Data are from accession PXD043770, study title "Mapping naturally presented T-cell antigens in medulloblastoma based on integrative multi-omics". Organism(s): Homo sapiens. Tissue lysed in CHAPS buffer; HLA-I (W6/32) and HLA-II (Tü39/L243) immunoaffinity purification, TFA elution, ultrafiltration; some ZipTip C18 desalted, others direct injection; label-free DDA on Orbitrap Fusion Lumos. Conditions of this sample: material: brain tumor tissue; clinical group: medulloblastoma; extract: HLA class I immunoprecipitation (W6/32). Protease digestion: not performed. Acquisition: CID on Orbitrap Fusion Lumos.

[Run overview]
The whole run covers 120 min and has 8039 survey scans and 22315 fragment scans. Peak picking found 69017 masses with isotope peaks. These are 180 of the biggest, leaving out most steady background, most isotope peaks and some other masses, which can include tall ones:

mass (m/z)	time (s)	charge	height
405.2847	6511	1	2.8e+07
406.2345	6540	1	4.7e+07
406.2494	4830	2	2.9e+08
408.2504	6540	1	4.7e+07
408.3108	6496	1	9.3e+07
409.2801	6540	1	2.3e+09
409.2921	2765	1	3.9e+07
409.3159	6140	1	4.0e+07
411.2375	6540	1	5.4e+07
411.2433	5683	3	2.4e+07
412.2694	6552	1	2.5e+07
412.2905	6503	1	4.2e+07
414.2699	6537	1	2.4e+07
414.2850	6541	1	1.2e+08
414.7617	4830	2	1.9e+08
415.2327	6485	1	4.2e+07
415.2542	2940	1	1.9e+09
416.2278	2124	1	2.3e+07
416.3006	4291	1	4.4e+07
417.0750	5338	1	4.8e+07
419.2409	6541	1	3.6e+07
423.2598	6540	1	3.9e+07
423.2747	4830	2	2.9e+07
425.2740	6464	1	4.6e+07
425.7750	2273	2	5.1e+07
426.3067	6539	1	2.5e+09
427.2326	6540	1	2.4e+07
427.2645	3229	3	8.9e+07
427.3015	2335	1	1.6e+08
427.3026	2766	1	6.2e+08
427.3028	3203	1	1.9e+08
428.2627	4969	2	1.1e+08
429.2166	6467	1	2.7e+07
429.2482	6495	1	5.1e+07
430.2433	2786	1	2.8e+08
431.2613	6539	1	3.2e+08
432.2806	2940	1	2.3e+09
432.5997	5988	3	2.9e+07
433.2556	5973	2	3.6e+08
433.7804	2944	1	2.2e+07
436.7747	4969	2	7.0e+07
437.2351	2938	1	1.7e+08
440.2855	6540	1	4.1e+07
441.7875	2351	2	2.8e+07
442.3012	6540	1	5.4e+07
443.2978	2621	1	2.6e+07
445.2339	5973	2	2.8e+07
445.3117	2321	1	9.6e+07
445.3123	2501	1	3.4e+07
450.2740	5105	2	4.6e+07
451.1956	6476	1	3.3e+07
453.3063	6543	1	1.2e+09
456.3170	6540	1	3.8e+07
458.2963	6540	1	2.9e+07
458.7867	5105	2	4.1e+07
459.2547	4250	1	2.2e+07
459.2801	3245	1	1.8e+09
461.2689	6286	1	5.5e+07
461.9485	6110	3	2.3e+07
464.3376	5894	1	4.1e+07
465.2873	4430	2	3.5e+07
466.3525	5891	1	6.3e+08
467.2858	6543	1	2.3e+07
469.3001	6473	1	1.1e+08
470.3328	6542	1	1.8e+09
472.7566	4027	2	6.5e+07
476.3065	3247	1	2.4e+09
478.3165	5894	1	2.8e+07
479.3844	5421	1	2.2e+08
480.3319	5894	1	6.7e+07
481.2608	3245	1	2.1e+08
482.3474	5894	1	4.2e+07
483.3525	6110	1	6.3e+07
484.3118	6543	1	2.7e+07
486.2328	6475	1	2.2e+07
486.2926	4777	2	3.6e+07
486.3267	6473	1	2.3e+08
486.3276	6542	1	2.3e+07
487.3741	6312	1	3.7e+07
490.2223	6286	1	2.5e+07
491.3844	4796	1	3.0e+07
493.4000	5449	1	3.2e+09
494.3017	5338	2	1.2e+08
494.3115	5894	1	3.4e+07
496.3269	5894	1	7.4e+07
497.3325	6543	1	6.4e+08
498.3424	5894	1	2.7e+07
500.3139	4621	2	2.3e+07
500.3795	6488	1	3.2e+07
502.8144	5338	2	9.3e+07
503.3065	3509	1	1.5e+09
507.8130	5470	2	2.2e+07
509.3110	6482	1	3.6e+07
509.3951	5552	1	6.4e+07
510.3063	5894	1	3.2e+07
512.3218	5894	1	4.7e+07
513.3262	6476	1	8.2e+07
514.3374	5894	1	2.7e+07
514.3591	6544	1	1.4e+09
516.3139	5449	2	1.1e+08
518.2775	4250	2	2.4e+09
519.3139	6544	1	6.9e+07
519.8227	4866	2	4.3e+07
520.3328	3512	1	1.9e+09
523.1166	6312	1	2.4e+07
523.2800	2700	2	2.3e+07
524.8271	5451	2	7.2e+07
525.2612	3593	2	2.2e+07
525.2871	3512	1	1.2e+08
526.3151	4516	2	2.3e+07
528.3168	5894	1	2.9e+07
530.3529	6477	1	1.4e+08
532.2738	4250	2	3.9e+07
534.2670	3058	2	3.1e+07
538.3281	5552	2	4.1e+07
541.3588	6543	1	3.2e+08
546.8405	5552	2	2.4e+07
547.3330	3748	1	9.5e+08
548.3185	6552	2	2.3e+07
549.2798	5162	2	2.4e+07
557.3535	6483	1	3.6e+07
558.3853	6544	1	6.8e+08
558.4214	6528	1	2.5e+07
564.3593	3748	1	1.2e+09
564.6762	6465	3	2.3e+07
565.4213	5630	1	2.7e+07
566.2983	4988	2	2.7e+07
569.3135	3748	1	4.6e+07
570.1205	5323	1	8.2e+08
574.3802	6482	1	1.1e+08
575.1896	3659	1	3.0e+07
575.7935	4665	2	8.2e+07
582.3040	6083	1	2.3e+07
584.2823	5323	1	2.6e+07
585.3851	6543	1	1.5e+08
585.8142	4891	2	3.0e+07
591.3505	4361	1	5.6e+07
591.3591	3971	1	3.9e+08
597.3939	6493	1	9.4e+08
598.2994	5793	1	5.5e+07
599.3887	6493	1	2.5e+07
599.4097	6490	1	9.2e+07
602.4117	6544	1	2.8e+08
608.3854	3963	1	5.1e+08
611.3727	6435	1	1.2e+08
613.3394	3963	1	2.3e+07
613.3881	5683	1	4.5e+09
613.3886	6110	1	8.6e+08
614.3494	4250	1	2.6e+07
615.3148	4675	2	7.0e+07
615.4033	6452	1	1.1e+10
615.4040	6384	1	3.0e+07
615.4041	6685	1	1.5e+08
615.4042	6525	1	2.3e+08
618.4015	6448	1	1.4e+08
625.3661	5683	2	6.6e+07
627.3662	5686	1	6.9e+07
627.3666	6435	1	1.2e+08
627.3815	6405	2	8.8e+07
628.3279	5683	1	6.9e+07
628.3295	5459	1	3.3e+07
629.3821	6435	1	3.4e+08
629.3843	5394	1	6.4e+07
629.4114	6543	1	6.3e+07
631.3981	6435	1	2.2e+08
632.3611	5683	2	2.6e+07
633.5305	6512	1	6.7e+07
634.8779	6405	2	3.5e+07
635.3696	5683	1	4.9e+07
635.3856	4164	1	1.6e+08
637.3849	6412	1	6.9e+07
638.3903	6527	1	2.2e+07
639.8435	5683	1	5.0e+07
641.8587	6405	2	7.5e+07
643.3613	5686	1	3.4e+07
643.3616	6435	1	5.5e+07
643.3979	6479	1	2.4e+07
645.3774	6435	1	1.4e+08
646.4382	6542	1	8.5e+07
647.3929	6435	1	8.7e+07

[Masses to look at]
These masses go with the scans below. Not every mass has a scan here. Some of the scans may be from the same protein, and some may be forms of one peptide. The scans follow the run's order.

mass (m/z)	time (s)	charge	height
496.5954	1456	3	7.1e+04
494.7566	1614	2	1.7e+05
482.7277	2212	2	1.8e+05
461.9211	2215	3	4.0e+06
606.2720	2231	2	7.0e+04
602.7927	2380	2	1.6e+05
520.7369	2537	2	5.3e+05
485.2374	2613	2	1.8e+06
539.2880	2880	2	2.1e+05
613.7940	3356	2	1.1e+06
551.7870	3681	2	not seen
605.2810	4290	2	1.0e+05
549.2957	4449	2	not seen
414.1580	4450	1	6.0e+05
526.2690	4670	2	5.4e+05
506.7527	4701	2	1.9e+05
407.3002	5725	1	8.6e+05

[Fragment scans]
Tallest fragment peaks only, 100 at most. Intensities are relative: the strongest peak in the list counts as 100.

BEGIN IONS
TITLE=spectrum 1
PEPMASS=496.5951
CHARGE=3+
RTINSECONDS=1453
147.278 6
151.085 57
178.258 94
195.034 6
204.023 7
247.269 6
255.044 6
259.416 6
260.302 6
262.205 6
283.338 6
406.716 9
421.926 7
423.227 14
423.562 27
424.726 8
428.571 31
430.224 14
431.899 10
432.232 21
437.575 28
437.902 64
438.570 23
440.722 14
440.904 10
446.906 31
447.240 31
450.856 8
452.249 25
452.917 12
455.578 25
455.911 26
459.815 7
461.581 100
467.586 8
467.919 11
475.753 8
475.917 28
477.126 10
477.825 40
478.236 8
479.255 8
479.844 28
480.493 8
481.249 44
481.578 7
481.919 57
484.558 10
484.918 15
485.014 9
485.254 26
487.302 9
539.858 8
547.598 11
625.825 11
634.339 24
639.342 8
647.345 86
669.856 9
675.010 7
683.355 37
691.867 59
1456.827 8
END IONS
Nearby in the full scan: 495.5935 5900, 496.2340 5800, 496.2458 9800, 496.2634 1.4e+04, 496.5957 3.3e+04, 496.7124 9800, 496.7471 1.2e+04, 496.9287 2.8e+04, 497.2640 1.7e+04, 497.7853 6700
What each peak is: nothing assigned
Peptide call: unknown

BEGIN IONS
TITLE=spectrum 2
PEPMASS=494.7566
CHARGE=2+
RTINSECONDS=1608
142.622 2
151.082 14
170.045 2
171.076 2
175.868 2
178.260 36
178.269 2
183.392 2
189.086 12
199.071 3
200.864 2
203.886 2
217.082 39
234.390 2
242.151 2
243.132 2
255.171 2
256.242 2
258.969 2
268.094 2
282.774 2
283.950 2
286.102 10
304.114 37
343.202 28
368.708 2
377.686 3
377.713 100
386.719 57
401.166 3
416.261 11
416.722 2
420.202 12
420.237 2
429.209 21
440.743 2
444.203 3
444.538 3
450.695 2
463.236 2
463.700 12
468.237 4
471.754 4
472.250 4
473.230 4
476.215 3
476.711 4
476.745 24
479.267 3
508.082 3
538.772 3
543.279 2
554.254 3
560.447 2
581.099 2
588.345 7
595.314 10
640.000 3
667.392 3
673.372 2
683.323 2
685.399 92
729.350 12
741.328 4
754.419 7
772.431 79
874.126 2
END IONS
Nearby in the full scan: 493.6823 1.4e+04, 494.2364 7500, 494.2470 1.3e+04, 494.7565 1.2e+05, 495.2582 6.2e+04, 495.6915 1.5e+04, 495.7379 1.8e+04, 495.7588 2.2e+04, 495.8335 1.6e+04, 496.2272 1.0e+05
What each peak is: 416.261 is y3 | 588.345 is y5 | 685.399 is y6 | 343.202 is y6^2 | 772.431 is y7 | 386.719 is y7^2 | 217.082 is b2 | 304.114 is b3 | 401.166 is b4 | 729.350 is b7 | 429.209 is b8^2 | 242.151 is y2-H2O | 243.132 is y2-NH3 | 667.392 is y6-H2O | 754.419 is y7-H2O | 377.713 is y7-H2O^2 | 199.071 is b2-H2O | 286.102 is b3-H2O | 420.202 is b8-H2O^2 | 189.086 is a2
Peptide call: SESPTARQI - high

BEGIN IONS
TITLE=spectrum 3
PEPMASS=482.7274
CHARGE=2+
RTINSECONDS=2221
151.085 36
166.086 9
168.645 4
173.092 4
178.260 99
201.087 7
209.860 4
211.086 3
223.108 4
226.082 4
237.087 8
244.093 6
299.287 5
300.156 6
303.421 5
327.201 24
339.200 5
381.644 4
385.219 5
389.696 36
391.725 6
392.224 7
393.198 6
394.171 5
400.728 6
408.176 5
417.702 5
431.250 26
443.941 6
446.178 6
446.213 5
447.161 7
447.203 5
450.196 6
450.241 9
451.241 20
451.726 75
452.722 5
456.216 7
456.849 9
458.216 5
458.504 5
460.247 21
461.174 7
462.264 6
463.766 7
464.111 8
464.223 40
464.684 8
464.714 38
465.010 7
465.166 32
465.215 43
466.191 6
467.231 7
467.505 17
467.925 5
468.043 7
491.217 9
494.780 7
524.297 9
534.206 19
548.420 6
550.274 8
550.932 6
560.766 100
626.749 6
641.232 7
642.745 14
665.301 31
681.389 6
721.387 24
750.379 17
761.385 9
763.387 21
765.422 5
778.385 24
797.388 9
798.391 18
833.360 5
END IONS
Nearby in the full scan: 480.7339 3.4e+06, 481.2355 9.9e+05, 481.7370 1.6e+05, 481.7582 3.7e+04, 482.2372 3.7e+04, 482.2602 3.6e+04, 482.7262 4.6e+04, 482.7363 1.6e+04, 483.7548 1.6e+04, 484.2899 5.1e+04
What each peak is: 166.086 is y1 | 223.108 is y2 | 550.274 is y5 | 665.301 is y6 | 778.385 is y7 | 389.696 is y7^2 | 300.156 is b3
Peptide call: GELDNGRGF - fairly high

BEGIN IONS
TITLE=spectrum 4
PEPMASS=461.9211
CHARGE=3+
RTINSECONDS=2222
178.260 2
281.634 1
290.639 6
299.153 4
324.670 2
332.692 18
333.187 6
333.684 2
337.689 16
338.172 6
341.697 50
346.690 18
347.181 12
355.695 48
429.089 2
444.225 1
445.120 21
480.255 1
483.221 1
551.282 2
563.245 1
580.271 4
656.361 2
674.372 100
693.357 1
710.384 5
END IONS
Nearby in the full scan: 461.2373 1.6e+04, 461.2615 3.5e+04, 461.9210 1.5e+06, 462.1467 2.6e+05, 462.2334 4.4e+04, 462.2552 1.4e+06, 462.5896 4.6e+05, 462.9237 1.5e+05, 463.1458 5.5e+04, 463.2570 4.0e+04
What each peak is: 674.372 is y6 | 337.689 is y6^2 | 299.153 is b5^2 | 710.384 is b6 | 355.695 is b6^2 | 656.361 is y6-H2O | 483.221 is b4-NH3 | 580.271 is b5-NH3 | 290.639 is b5-NH3^2 | 693.357 is b6-NH3 | 346.690 is b6-H2O^2 | 347.181 is b6-NH3^2
Peptide call: QEKNPLPSKETI - low

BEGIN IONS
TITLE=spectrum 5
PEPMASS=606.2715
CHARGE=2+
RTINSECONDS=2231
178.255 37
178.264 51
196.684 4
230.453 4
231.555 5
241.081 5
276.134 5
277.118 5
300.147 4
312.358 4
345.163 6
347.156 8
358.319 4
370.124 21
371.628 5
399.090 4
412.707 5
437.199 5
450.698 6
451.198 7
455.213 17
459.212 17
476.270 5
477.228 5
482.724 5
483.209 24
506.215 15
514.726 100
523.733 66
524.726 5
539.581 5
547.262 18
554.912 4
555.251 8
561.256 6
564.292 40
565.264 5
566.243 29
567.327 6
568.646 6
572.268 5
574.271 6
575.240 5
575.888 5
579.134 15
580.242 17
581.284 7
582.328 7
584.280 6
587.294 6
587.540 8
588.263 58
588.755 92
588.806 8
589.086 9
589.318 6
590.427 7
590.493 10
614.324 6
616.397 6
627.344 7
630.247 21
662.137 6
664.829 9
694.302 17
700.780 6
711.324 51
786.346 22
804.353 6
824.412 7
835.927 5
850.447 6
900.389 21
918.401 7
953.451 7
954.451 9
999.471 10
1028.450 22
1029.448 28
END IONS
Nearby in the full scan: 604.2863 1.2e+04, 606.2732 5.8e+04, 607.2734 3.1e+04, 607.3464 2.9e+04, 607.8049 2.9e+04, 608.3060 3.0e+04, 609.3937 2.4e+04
What each peak is: 564.292 is y4 | 711.324 is y5 | 824.412 is y6 | 412.707 is y6^2 | 953.451 is y7 | 477.228 is y7^2 | 804.353 is b6 | 918.401 is b7 | 523.733 is b8^2 | 276.134 is y2-H2O | 277.118 is y2-NH3 | 547.262 is y4-NH3 | 694.302 is y5-NH3 | 241.081 is b2-H2O | 370.124 is b3-H2O | 483.209 is b4-H2O | 630.247 is b5-H2O | 786.346 is b6-H2O | 900.389 is b7-H2O | 450.698 is b7-H2O^2 | 1028.450 is b8-H2O | 514.726 is b8-H2O^2 | 574.271 is parent-CH4SO^2 | 451.198 is b7-H2O^2 13C | 1029.448 is b8-H2O 13C
Peptide call: EEEIM(ox)RNQF - high

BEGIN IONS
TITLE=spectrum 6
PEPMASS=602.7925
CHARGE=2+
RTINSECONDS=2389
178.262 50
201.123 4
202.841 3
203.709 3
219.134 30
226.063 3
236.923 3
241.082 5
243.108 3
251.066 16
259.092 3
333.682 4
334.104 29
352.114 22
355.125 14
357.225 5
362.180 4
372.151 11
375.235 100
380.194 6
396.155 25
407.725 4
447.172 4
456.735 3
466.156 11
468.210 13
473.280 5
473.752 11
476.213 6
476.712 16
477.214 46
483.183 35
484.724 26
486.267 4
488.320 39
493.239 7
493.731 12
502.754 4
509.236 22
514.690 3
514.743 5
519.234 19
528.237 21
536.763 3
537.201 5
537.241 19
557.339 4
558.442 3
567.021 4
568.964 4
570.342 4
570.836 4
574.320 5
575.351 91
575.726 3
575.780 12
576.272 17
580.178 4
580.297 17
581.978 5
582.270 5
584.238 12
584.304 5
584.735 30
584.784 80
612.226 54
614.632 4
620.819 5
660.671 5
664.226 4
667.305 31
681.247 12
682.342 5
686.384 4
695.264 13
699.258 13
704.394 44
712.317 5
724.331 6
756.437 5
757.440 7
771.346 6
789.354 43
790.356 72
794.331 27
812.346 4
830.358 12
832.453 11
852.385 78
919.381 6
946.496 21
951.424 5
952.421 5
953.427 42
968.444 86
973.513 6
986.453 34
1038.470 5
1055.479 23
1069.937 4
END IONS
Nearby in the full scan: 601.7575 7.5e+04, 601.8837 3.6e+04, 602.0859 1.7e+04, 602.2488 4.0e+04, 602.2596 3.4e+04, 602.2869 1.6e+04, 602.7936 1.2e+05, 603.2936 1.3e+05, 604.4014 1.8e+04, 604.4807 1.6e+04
What each peak is: 219.134 is y2 | 375.235 is y3 | 488.320 is y4 | 575.351 is y5 | 704.394 is y6 | 832.453 is y7 | 946.496 is y8 | 473.752 is y8^2 | 259.092 is b2 | 830.358 is b7 | 986.453 is b8 | 493.731 is b8^2 | 537.241 is b9^2 | 201.123 is y2-H2O | 357.225 is y3-H2O | 557.339 is y5-H2O | 686.384 is y6-H2O | 407.725 is y7-H2O^2 | 241.082 is b2-H2O | 355.125 is b3-H2O | 483.183 is b4-H2O | 612.226 is b5-H2O | 699.258 is b6-H2O | 812.346 is b7-H2O | 968.444 is b8-H2O | 484.724 is b8-H2O^2 | 1055.479 is b9-H2O | 528.237 is b9-H2O^2 | 243.108 is internal NQ | 372.151 is internal ENQ | 486.267 is internal ESLR
Peptide call: EENQESLRSL - high

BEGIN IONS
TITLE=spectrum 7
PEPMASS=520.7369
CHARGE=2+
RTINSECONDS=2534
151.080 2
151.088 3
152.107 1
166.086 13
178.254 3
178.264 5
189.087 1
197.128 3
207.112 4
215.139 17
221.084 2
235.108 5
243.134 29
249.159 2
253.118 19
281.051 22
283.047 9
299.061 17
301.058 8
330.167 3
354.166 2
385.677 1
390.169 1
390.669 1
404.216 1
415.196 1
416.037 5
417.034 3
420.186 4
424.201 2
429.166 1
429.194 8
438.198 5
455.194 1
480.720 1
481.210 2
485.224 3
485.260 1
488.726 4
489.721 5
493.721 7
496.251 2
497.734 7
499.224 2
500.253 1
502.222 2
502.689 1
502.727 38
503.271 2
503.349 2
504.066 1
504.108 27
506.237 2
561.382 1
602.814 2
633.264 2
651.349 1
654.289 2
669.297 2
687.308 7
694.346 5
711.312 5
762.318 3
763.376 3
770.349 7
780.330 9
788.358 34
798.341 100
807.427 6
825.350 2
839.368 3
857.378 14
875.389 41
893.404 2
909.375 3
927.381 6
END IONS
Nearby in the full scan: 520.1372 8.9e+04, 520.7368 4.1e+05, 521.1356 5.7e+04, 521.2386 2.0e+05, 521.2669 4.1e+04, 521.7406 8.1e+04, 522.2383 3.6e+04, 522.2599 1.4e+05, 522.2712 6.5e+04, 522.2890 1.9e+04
What each peak is: 166.086 is y1 | 253.118 is y2 | 354.166 is y3 | 654.289 is y5 | 711.312 is y6 | 798.341 is y7 | 927.381 is y8 | 243.134 is b2 | 330.167 is b3 | 687.308 is b6 | 788.358 is b7 | 875.389 is b8 | 438.198 is b8^2 | 235.108 is y2-H2O | 499.224 is y4-H2O | 780.330 is y7-H2O | 390.669 is y7-H2O^2 | 909.375 is y8-H2O | 455.194 is y8-H2O^2 | 506.237 is b5-H2O | 669.297 is b6-H2O | 770.349 is b7-H2O | 385.677 is b7-H2O^2 | 857.378 is b8-H2O | 429.194 is b8-H2O^2 | 215.139 is a2 | 189.087 is internal TS
Peptide call: LESGHYTSF - high

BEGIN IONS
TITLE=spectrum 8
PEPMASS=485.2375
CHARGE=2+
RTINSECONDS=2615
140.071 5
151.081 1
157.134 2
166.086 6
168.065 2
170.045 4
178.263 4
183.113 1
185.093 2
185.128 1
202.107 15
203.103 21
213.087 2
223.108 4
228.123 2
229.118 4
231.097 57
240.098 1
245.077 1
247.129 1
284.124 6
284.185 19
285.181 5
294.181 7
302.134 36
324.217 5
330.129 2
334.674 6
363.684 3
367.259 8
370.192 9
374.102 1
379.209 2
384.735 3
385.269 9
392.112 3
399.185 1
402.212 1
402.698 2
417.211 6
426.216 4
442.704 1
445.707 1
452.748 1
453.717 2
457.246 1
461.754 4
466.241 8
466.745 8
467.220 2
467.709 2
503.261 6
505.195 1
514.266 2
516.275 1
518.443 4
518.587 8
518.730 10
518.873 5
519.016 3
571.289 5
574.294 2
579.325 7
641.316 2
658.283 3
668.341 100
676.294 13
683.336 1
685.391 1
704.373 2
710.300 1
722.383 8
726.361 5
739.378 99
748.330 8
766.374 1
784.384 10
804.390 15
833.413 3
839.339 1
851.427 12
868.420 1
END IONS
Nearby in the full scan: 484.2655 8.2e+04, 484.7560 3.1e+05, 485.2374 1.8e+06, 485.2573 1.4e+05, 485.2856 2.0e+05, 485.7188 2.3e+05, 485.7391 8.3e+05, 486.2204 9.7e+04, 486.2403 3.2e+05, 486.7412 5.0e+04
What each peak is: 166.086 is y1 | 294.181 is y2 | 457.246 is y3 | 514.266 is y4 | 571.289 is y5 | 668.341 is y6 | 334.674 is y6^2 | 739.378 is y7 | 370.192 is y7^2 | 868.420 is y8 | 231.097 is b2 | 302.134 is b3 | 399.185 is b4 | 676.294 is b7 | 804.390 is b8 | 402.698 is b8^2 | 213.087 is b2-H2O | 284.124 is b3-H2O | 658.283 is b7-H2O | 203.103 is a2 | 503.261 is internal PGGYK
Peptide call: TEAPGGYKF - high
Another precursor seems to contribute: DEM(ox)LSRGF, charge 2, m/z 485.72; its peaks: 223.108 is y2 | 245.077 is b2 | 379.209 is y3 | 392.112 is b3 | 466.241 is y4 | 505.195 is b4 | 579.325 is y5 | 726.361 is y6 | 748.330 is b6

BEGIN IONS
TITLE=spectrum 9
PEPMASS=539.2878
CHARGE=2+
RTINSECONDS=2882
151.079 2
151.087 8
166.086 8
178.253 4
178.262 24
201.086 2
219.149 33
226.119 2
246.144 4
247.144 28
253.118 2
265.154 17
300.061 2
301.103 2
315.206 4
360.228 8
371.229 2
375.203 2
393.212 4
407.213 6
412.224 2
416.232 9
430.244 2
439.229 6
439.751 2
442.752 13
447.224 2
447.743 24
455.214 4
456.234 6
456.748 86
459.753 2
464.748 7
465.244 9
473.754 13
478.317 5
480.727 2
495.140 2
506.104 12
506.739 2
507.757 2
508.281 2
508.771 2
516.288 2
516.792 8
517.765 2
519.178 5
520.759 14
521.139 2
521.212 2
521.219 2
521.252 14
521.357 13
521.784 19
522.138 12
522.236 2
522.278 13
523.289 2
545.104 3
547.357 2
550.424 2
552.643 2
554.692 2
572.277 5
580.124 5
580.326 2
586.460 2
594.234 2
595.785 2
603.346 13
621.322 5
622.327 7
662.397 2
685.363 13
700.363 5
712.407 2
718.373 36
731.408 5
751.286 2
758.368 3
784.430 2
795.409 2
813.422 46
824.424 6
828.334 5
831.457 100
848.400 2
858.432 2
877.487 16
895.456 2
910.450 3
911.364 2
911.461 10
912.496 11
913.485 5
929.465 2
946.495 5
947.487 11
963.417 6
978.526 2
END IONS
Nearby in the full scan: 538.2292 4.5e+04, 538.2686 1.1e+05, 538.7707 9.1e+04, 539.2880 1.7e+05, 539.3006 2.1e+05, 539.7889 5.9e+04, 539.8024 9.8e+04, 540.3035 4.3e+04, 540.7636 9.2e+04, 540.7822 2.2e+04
What each peak is: 166.086 is y1 | 265.154 is y2 | 393.212 is y3 | 662.397 is y5 | 877.487 is y7 | 201.086 is b2 | 572.277 is b5 | 685.363 is b6 | 813.422 is b7 | 407.213 is b7^2 | 912.496 is b8 | 456.748 is b8^2 | 375.203 is y3-H2O | 430.244 is y7-H2O^2 | 795.409 is b7-H2O | 895.456 is b8-NH3 | 447.743 is b8-H2O^2
Peptide call: AESQRLQVF - high
Another precursor seems to contribute: VFIDKQTNL, charge 2, m/z 539.30; its peaks: 246.144 is y2 | 247.144 is b2 | 360.228 is b3 | 603.346 is b5 | 718.373 is y6 | 731.408 is b6 | 831.457 is y7 | 946.495 is b8 | 978.526 is y8

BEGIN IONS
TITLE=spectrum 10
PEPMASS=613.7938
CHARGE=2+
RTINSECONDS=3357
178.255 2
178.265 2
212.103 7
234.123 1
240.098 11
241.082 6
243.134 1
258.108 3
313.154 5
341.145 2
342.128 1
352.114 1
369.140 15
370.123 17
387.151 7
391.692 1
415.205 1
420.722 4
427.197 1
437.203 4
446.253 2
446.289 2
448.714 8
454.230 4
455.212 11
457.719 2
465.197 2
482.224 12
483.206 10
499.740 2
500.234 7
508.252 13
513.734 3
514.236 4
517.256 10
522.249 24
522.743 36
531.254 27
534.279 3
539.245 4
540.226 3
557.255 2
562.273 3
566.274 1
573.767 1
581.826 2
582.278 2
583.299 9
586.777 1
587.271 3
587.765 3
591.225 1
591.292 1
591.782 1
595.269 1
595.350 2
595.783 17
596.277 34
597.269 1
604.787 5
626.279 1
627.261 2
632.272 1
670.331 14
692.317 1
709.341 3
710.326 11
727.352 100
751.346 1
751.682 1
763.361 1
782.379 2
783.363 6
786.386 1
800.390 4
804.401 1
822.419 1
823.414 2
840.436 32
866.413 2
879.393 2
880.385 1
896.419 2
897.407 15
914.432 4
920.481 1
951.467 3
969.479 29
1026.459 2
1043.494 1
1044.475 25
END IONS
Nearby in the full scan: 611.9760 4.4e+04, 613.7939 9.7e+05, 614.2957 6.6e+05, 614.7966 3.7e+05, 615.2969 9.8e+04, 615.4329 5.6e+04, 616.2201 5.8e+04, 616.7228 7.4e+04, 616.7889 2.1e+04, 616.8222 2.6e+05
What each peak is: 313.154 is y2 | 427.197 is y3 | 583.299 is y4 | 670.331 is y5 | 727.352 is y6 | 840.436 is y7 | 420.722 is y7^2 | 969.479 is y8 | 258.108 is b2 | 387.151 is b3 | 500.234 is b4 | 557.255 is b5 | 800.390 is b7 | 914.432 is b8 | 457.719 is b8^2 | 531.254 is b9^2 | 566.274 is y4-NH3 | 709.341 is y6-H2O | 710.326 is y6-NH3 | 822.419 is y7-H2O | 823.414 is y7-NH3 | 951.467 is y8-H2O | 240.098 is b2-H2O | 241.082 is b2-NH3 | 369.140 is b3-H2O | 370.123 is b3-NH3 | 482.224 is b4-H2O | 483.206 is b4-NH3 | 539.245 is b5-H2O | 540.226 is b5-NH3 | 626.279 is b6-H2O | 627.261 is b6-NH3 | 782.379 is b7-H2O | 783.363 is b7-NH3 | 391.692 is b7-H2O^2 | 896.419 is b8-H2O | 897.407 is b8-NH3 | 448.714 is b8-H2O^2 | 1043.494 is b9-H2O | 1044.475 is b9-NH3 | 522.249 is b9-H2O^2 | 522.743 is b9-NH3^2 | 604.787 is parent-H2O^2 | 243.134 is internal EI | 415.205 is internal GSRN
Peptide call: QEEIGSRNFF - high

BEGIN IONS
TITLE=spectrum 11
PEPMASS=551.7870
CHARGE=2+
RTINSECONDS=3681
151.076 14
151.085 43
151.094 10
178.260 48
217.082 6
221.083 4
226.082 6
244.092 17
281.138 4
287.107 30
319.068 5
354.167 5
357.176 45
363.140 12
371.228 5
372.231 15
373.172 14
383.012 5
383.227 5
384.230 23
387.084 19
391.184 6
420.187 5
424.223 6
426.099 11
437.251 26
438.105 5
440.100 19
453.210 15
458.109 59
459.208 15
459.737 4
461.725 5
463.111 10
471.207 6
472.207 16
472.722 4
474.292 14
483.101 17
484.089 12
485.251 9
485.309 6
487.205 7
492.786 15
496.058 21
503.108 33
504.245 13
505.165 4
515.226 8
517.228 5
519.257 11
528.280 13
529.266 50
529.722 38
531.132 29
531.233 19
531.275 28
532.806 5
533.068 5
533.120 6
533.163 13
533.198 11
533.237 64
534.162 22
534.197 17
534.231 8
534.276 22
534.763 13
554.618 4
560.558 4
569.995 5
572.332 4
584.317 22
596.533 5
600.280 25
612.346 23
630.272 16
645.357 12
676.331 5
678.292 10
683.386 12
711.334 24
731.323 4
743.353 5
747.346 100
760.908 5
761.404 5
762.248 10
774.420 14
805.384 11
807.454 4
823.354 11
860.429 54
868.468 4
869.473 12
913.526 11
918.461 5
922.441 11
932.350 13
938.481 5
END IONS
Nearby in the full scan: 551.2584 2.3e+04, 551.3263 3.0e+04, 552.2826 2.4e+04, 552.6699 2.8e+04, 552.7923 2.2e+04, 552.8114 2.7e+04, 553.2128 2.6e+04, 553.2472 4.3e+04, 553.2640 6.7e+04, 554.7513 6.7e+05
What each peak is: 485.251 is y3 | 584.317 is y4 | 683.386 is y5 | 868.468 is y7 | 420.187 is b4 | 519.257 is b5 | 774.420 is b7
Peptide call: AYNAVVRYF - fairly high

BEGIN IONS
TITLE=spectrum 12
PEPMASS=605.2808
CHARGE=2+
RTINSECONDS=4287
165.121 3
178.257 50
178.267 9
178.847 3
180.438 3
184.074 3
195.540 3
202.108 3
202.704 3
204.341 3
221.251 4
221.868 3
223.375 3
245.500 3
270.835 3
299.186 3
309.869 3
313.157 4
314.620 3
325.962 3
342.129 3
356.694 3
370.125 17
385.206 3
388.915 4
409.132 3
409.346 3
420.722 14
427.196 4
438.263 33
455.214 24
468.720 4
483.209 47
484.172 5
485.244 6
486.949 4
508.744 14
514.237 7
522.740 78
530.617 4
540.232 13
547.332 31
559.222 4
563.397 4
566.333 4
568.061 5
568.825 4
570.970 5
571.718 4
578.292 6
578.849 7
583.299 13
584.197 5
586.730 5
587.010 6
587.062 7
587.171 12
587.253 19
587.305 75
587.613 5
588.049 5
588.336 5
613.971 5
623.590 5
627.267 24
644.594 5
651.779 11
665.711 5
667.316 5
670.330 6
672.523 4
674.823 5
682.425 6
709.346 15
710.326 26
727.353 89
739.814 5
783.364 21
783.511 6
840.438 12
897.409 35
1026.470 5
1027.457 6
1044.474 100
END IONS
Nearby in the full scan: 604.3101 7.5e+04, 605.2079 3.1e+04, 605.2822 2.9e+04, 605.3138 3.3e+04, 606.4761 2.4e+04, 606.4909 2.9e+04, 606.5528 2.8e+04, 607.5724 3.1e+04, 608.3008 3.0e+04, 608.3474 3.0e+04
Compared with scan 10, this peptide measures about 17.03 Da lighter. Shared peaks include that scan's y2, y3, y4, y5, y6, y7 and y7^2. Moved by the same mass: that scan's b3 to 370.125, b4 to 483.209, b5 to 540.232, b7 to 783.364, b8 to 897.409.
What each peak is: 313.157 is y2 | 427.196 is y3 | 583.299 is y4 | 670.330 is y5 | 727.353 is y6 | 840.438 is y7 | 420.722 is y7^2 | 485.244 is y8^2 | 370.125 is b3 | 483.209 is b4 | 540.232 is b5 | 627.267 is b6 | 783.364 is b7 | 897.409 is b8 | 1044.474 is b9 | 522.740 is b9^2 | 709.346 is y6-H2O | 710.326 is y6-NH3 | 1026.470 is b9-H2O | 1027.457 is b9-NH3 | 342.129 is a3 | 455.214 is a4
Peptide call: (pyro)-QEEIGSRNFF - high

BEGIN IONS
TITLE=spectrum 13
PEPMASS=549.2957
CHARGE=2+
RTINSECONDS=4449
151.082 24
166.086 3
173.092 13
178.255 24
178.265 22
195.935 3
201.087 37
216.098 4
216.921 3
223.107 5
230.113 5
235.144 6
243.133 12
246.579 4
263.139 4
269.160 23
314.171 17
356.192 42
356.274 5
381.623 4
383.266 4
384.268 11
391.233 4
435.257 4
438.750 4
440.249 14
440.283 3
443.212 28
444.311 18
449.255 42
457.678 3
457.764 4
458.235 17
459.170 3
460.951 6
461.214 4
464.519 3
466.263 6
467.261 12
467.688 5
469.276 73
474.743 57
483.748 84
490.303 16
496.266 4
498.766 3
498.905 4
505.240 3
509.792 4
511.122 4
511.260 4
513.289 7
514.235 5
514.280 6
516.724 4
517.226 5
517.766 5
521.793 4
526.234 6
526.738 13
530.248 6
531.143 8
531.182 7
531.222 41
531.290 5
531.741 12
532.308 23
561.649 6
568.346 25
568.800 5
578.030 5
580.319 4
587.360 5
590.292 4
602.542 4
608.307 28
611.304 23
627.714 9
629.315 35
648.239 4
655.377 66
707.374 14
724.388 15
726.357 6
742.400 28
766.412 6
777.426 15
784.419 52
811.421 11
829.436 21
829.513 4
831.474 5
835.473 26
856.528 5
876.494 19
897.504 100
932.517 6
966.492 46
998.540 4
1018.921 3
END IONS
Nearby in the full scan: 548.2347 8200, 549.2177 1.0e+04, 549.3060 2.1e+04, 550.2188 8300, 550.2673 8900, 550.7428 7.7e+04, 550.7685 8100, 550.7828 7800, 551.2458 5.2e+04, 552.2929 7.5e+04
What each peak is: 269.160 is y2 | 356.192 is y3 | 469.276 is y4 | 568.346 is y5 | 655.377 is y6 | 784.419 is y7 | 897.504 is y8 | 449.255 is y8^2 | 201.087 is b2 | 314.171 is b3 | 443.212 is b4 | 530.248 is b5 | 629.315 is b6 | 742.400 is b7 | 829.436 is b8 | 966.492 is b9 | 483.748 is b9^2 | 766.412 is y7-H2O | 440.249 is y8-H2O^2 | 611.304 is b6-H2O | 724.388 is b7-H2O | 811.421 is b8-H2O | 474.743 is b9-H2O^2 | 173.092 is a2 | 243.133 is internal EL
Peptide call: AELESVLSHL - high

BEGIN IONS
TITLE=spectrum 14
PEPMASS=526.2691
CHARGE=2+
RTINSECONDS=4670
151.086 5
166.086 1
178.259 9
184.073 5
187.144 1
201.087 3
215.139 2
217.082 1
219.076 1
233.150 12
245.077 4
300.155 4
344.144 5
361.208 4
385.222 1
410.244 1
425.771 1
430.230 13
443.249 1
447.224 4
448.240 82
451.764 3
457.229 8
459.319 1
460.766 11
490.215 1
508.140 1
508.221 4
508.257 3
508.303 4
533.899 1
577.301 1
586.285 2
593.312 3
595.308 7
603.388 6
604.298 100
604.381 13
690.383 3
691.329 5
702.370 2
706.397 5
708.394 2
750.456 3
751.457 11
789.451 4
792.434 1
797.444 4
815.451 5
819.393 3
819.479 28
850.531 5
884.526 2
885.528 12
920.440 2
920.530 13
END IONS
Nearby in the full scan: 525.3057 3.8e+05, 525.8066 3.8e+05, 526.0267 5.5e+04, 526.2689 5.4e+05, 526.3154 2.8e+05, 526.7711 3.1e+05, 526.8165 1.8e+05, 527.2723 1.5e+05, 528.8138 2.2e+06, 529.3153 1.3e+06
What each peak is: 233.150 is y2 | 361.208 is y3 | 448.240 is y4 | 595.308 is y5 | 708.394 is y6 | 245.077 is b2 | 344.144 is b3 | 457.229 is b4 | 604.298 is b5 | 691.329 is b6 | 819.393 is b7 | 920.440 is b8 | 215.139 is y2-H2O | 430.230 is y4-H2O | 577.301 is y5-H2O | 690.383 is y6-H2O | 789.451 is y7-H2O | 586.285 is b5-H2O | 217.082 is a2
Peptide call: DEVLFSQTL - high
Another precursor seems to contribute: AEVFPLKVF, charge 2, m/z 525.31; its peaks: 166.086 is y1 | 201.087 is b2 | 300.155 is b3 | 447.224 is b4 | 603.388 is y5 | 750.456 is y6 | 884.526 is b8

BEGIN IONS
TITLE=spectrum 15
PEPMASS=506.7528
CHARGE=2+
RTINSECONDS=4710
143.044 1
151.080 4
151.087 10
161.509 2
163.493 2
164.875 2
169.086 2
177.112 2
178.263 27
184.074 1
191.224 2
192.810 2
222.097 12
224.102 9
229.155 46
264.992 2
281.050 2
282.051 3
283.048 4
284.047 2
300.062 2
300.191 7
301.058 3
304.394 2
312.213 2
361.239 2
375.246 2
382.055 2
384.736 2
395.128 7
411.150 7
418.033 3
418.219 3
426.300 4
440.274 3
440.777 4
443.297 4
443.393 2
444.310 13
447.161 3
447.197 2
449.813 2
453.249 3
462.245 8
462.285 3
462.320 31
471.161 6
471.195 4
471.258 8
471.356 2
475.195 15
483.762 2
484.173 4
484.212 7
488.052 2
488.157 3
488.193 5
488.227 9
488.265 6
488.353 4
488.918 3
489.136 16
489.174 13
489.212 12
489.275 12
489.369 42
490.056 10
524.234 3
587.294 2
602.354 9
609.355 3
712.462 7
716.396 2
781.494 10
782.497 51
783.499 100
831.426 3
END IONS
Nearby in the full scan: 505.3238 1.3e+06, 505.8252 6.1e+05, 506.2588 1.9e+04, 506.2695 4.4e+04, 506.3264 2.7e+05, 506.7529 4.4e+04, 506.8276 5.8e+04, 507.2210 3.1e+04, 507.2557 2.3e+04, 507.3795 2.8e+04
What each peak is: 411.150 is y3 | 524.234 is y4 | 489.275 is b4 | 602.354 is b5 | 716.396 is b6 | 831.426 is b7 | 471.258 is b4-H2O
Peptide call: FEIVLNDY - fairly high

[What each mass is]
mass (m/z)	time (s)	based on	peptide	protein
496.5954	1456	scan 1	unknown	-
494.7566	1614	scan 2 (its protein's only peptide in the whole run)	SESPTARQI	BCORL1 (rests on one peptide)
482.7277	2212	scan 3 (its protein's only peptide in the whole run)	GELDNGRGF	GTPBP1 (rests on one peptide)
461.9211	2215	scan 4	QEKNPLPSKETI (uncertain)	TMSB4X, if the peptide is right
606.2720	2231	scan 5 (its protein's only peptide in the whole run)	EEEIM(ox)RNQF	XAB2 (rests on one peptide)
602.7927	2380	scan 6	EENQESLRSL	NES
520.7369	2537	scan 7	LESGHYTSF	USP22 (or a close relative)
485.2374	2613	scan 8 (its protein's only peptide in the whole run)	TEAPGGYKF	GLOD4 (rests on one peptide)
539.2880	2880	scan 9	AESQRLQVF	PHKB
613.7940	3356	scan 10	QEEIGSRNFF	PXN
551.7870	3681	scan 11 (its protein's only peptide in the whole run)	AYNAVVRYF	FMNL3 (rests on one peptide)
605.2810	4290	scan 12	(pyro)-QEEIGSRNFF	PXN
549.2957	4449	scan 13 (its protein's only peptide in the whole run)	AELESVLSHL	MAD2L1BP (rests on one peptide)
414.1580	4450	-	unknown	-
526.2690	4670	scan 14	DEVLFSQTL	PHKB
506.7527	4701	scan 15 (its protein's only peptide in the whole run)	FEIVLNDY	CTSC (rests on one peptide)
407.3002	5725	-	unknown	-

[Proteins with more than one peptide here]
- Scans 9 and 14: 2 peptides of Phosphorylase b kinase regulatory subunit beta (PHKB, Q93100). These scans cover residues 309-317 and 501-509 of its 1093 residues.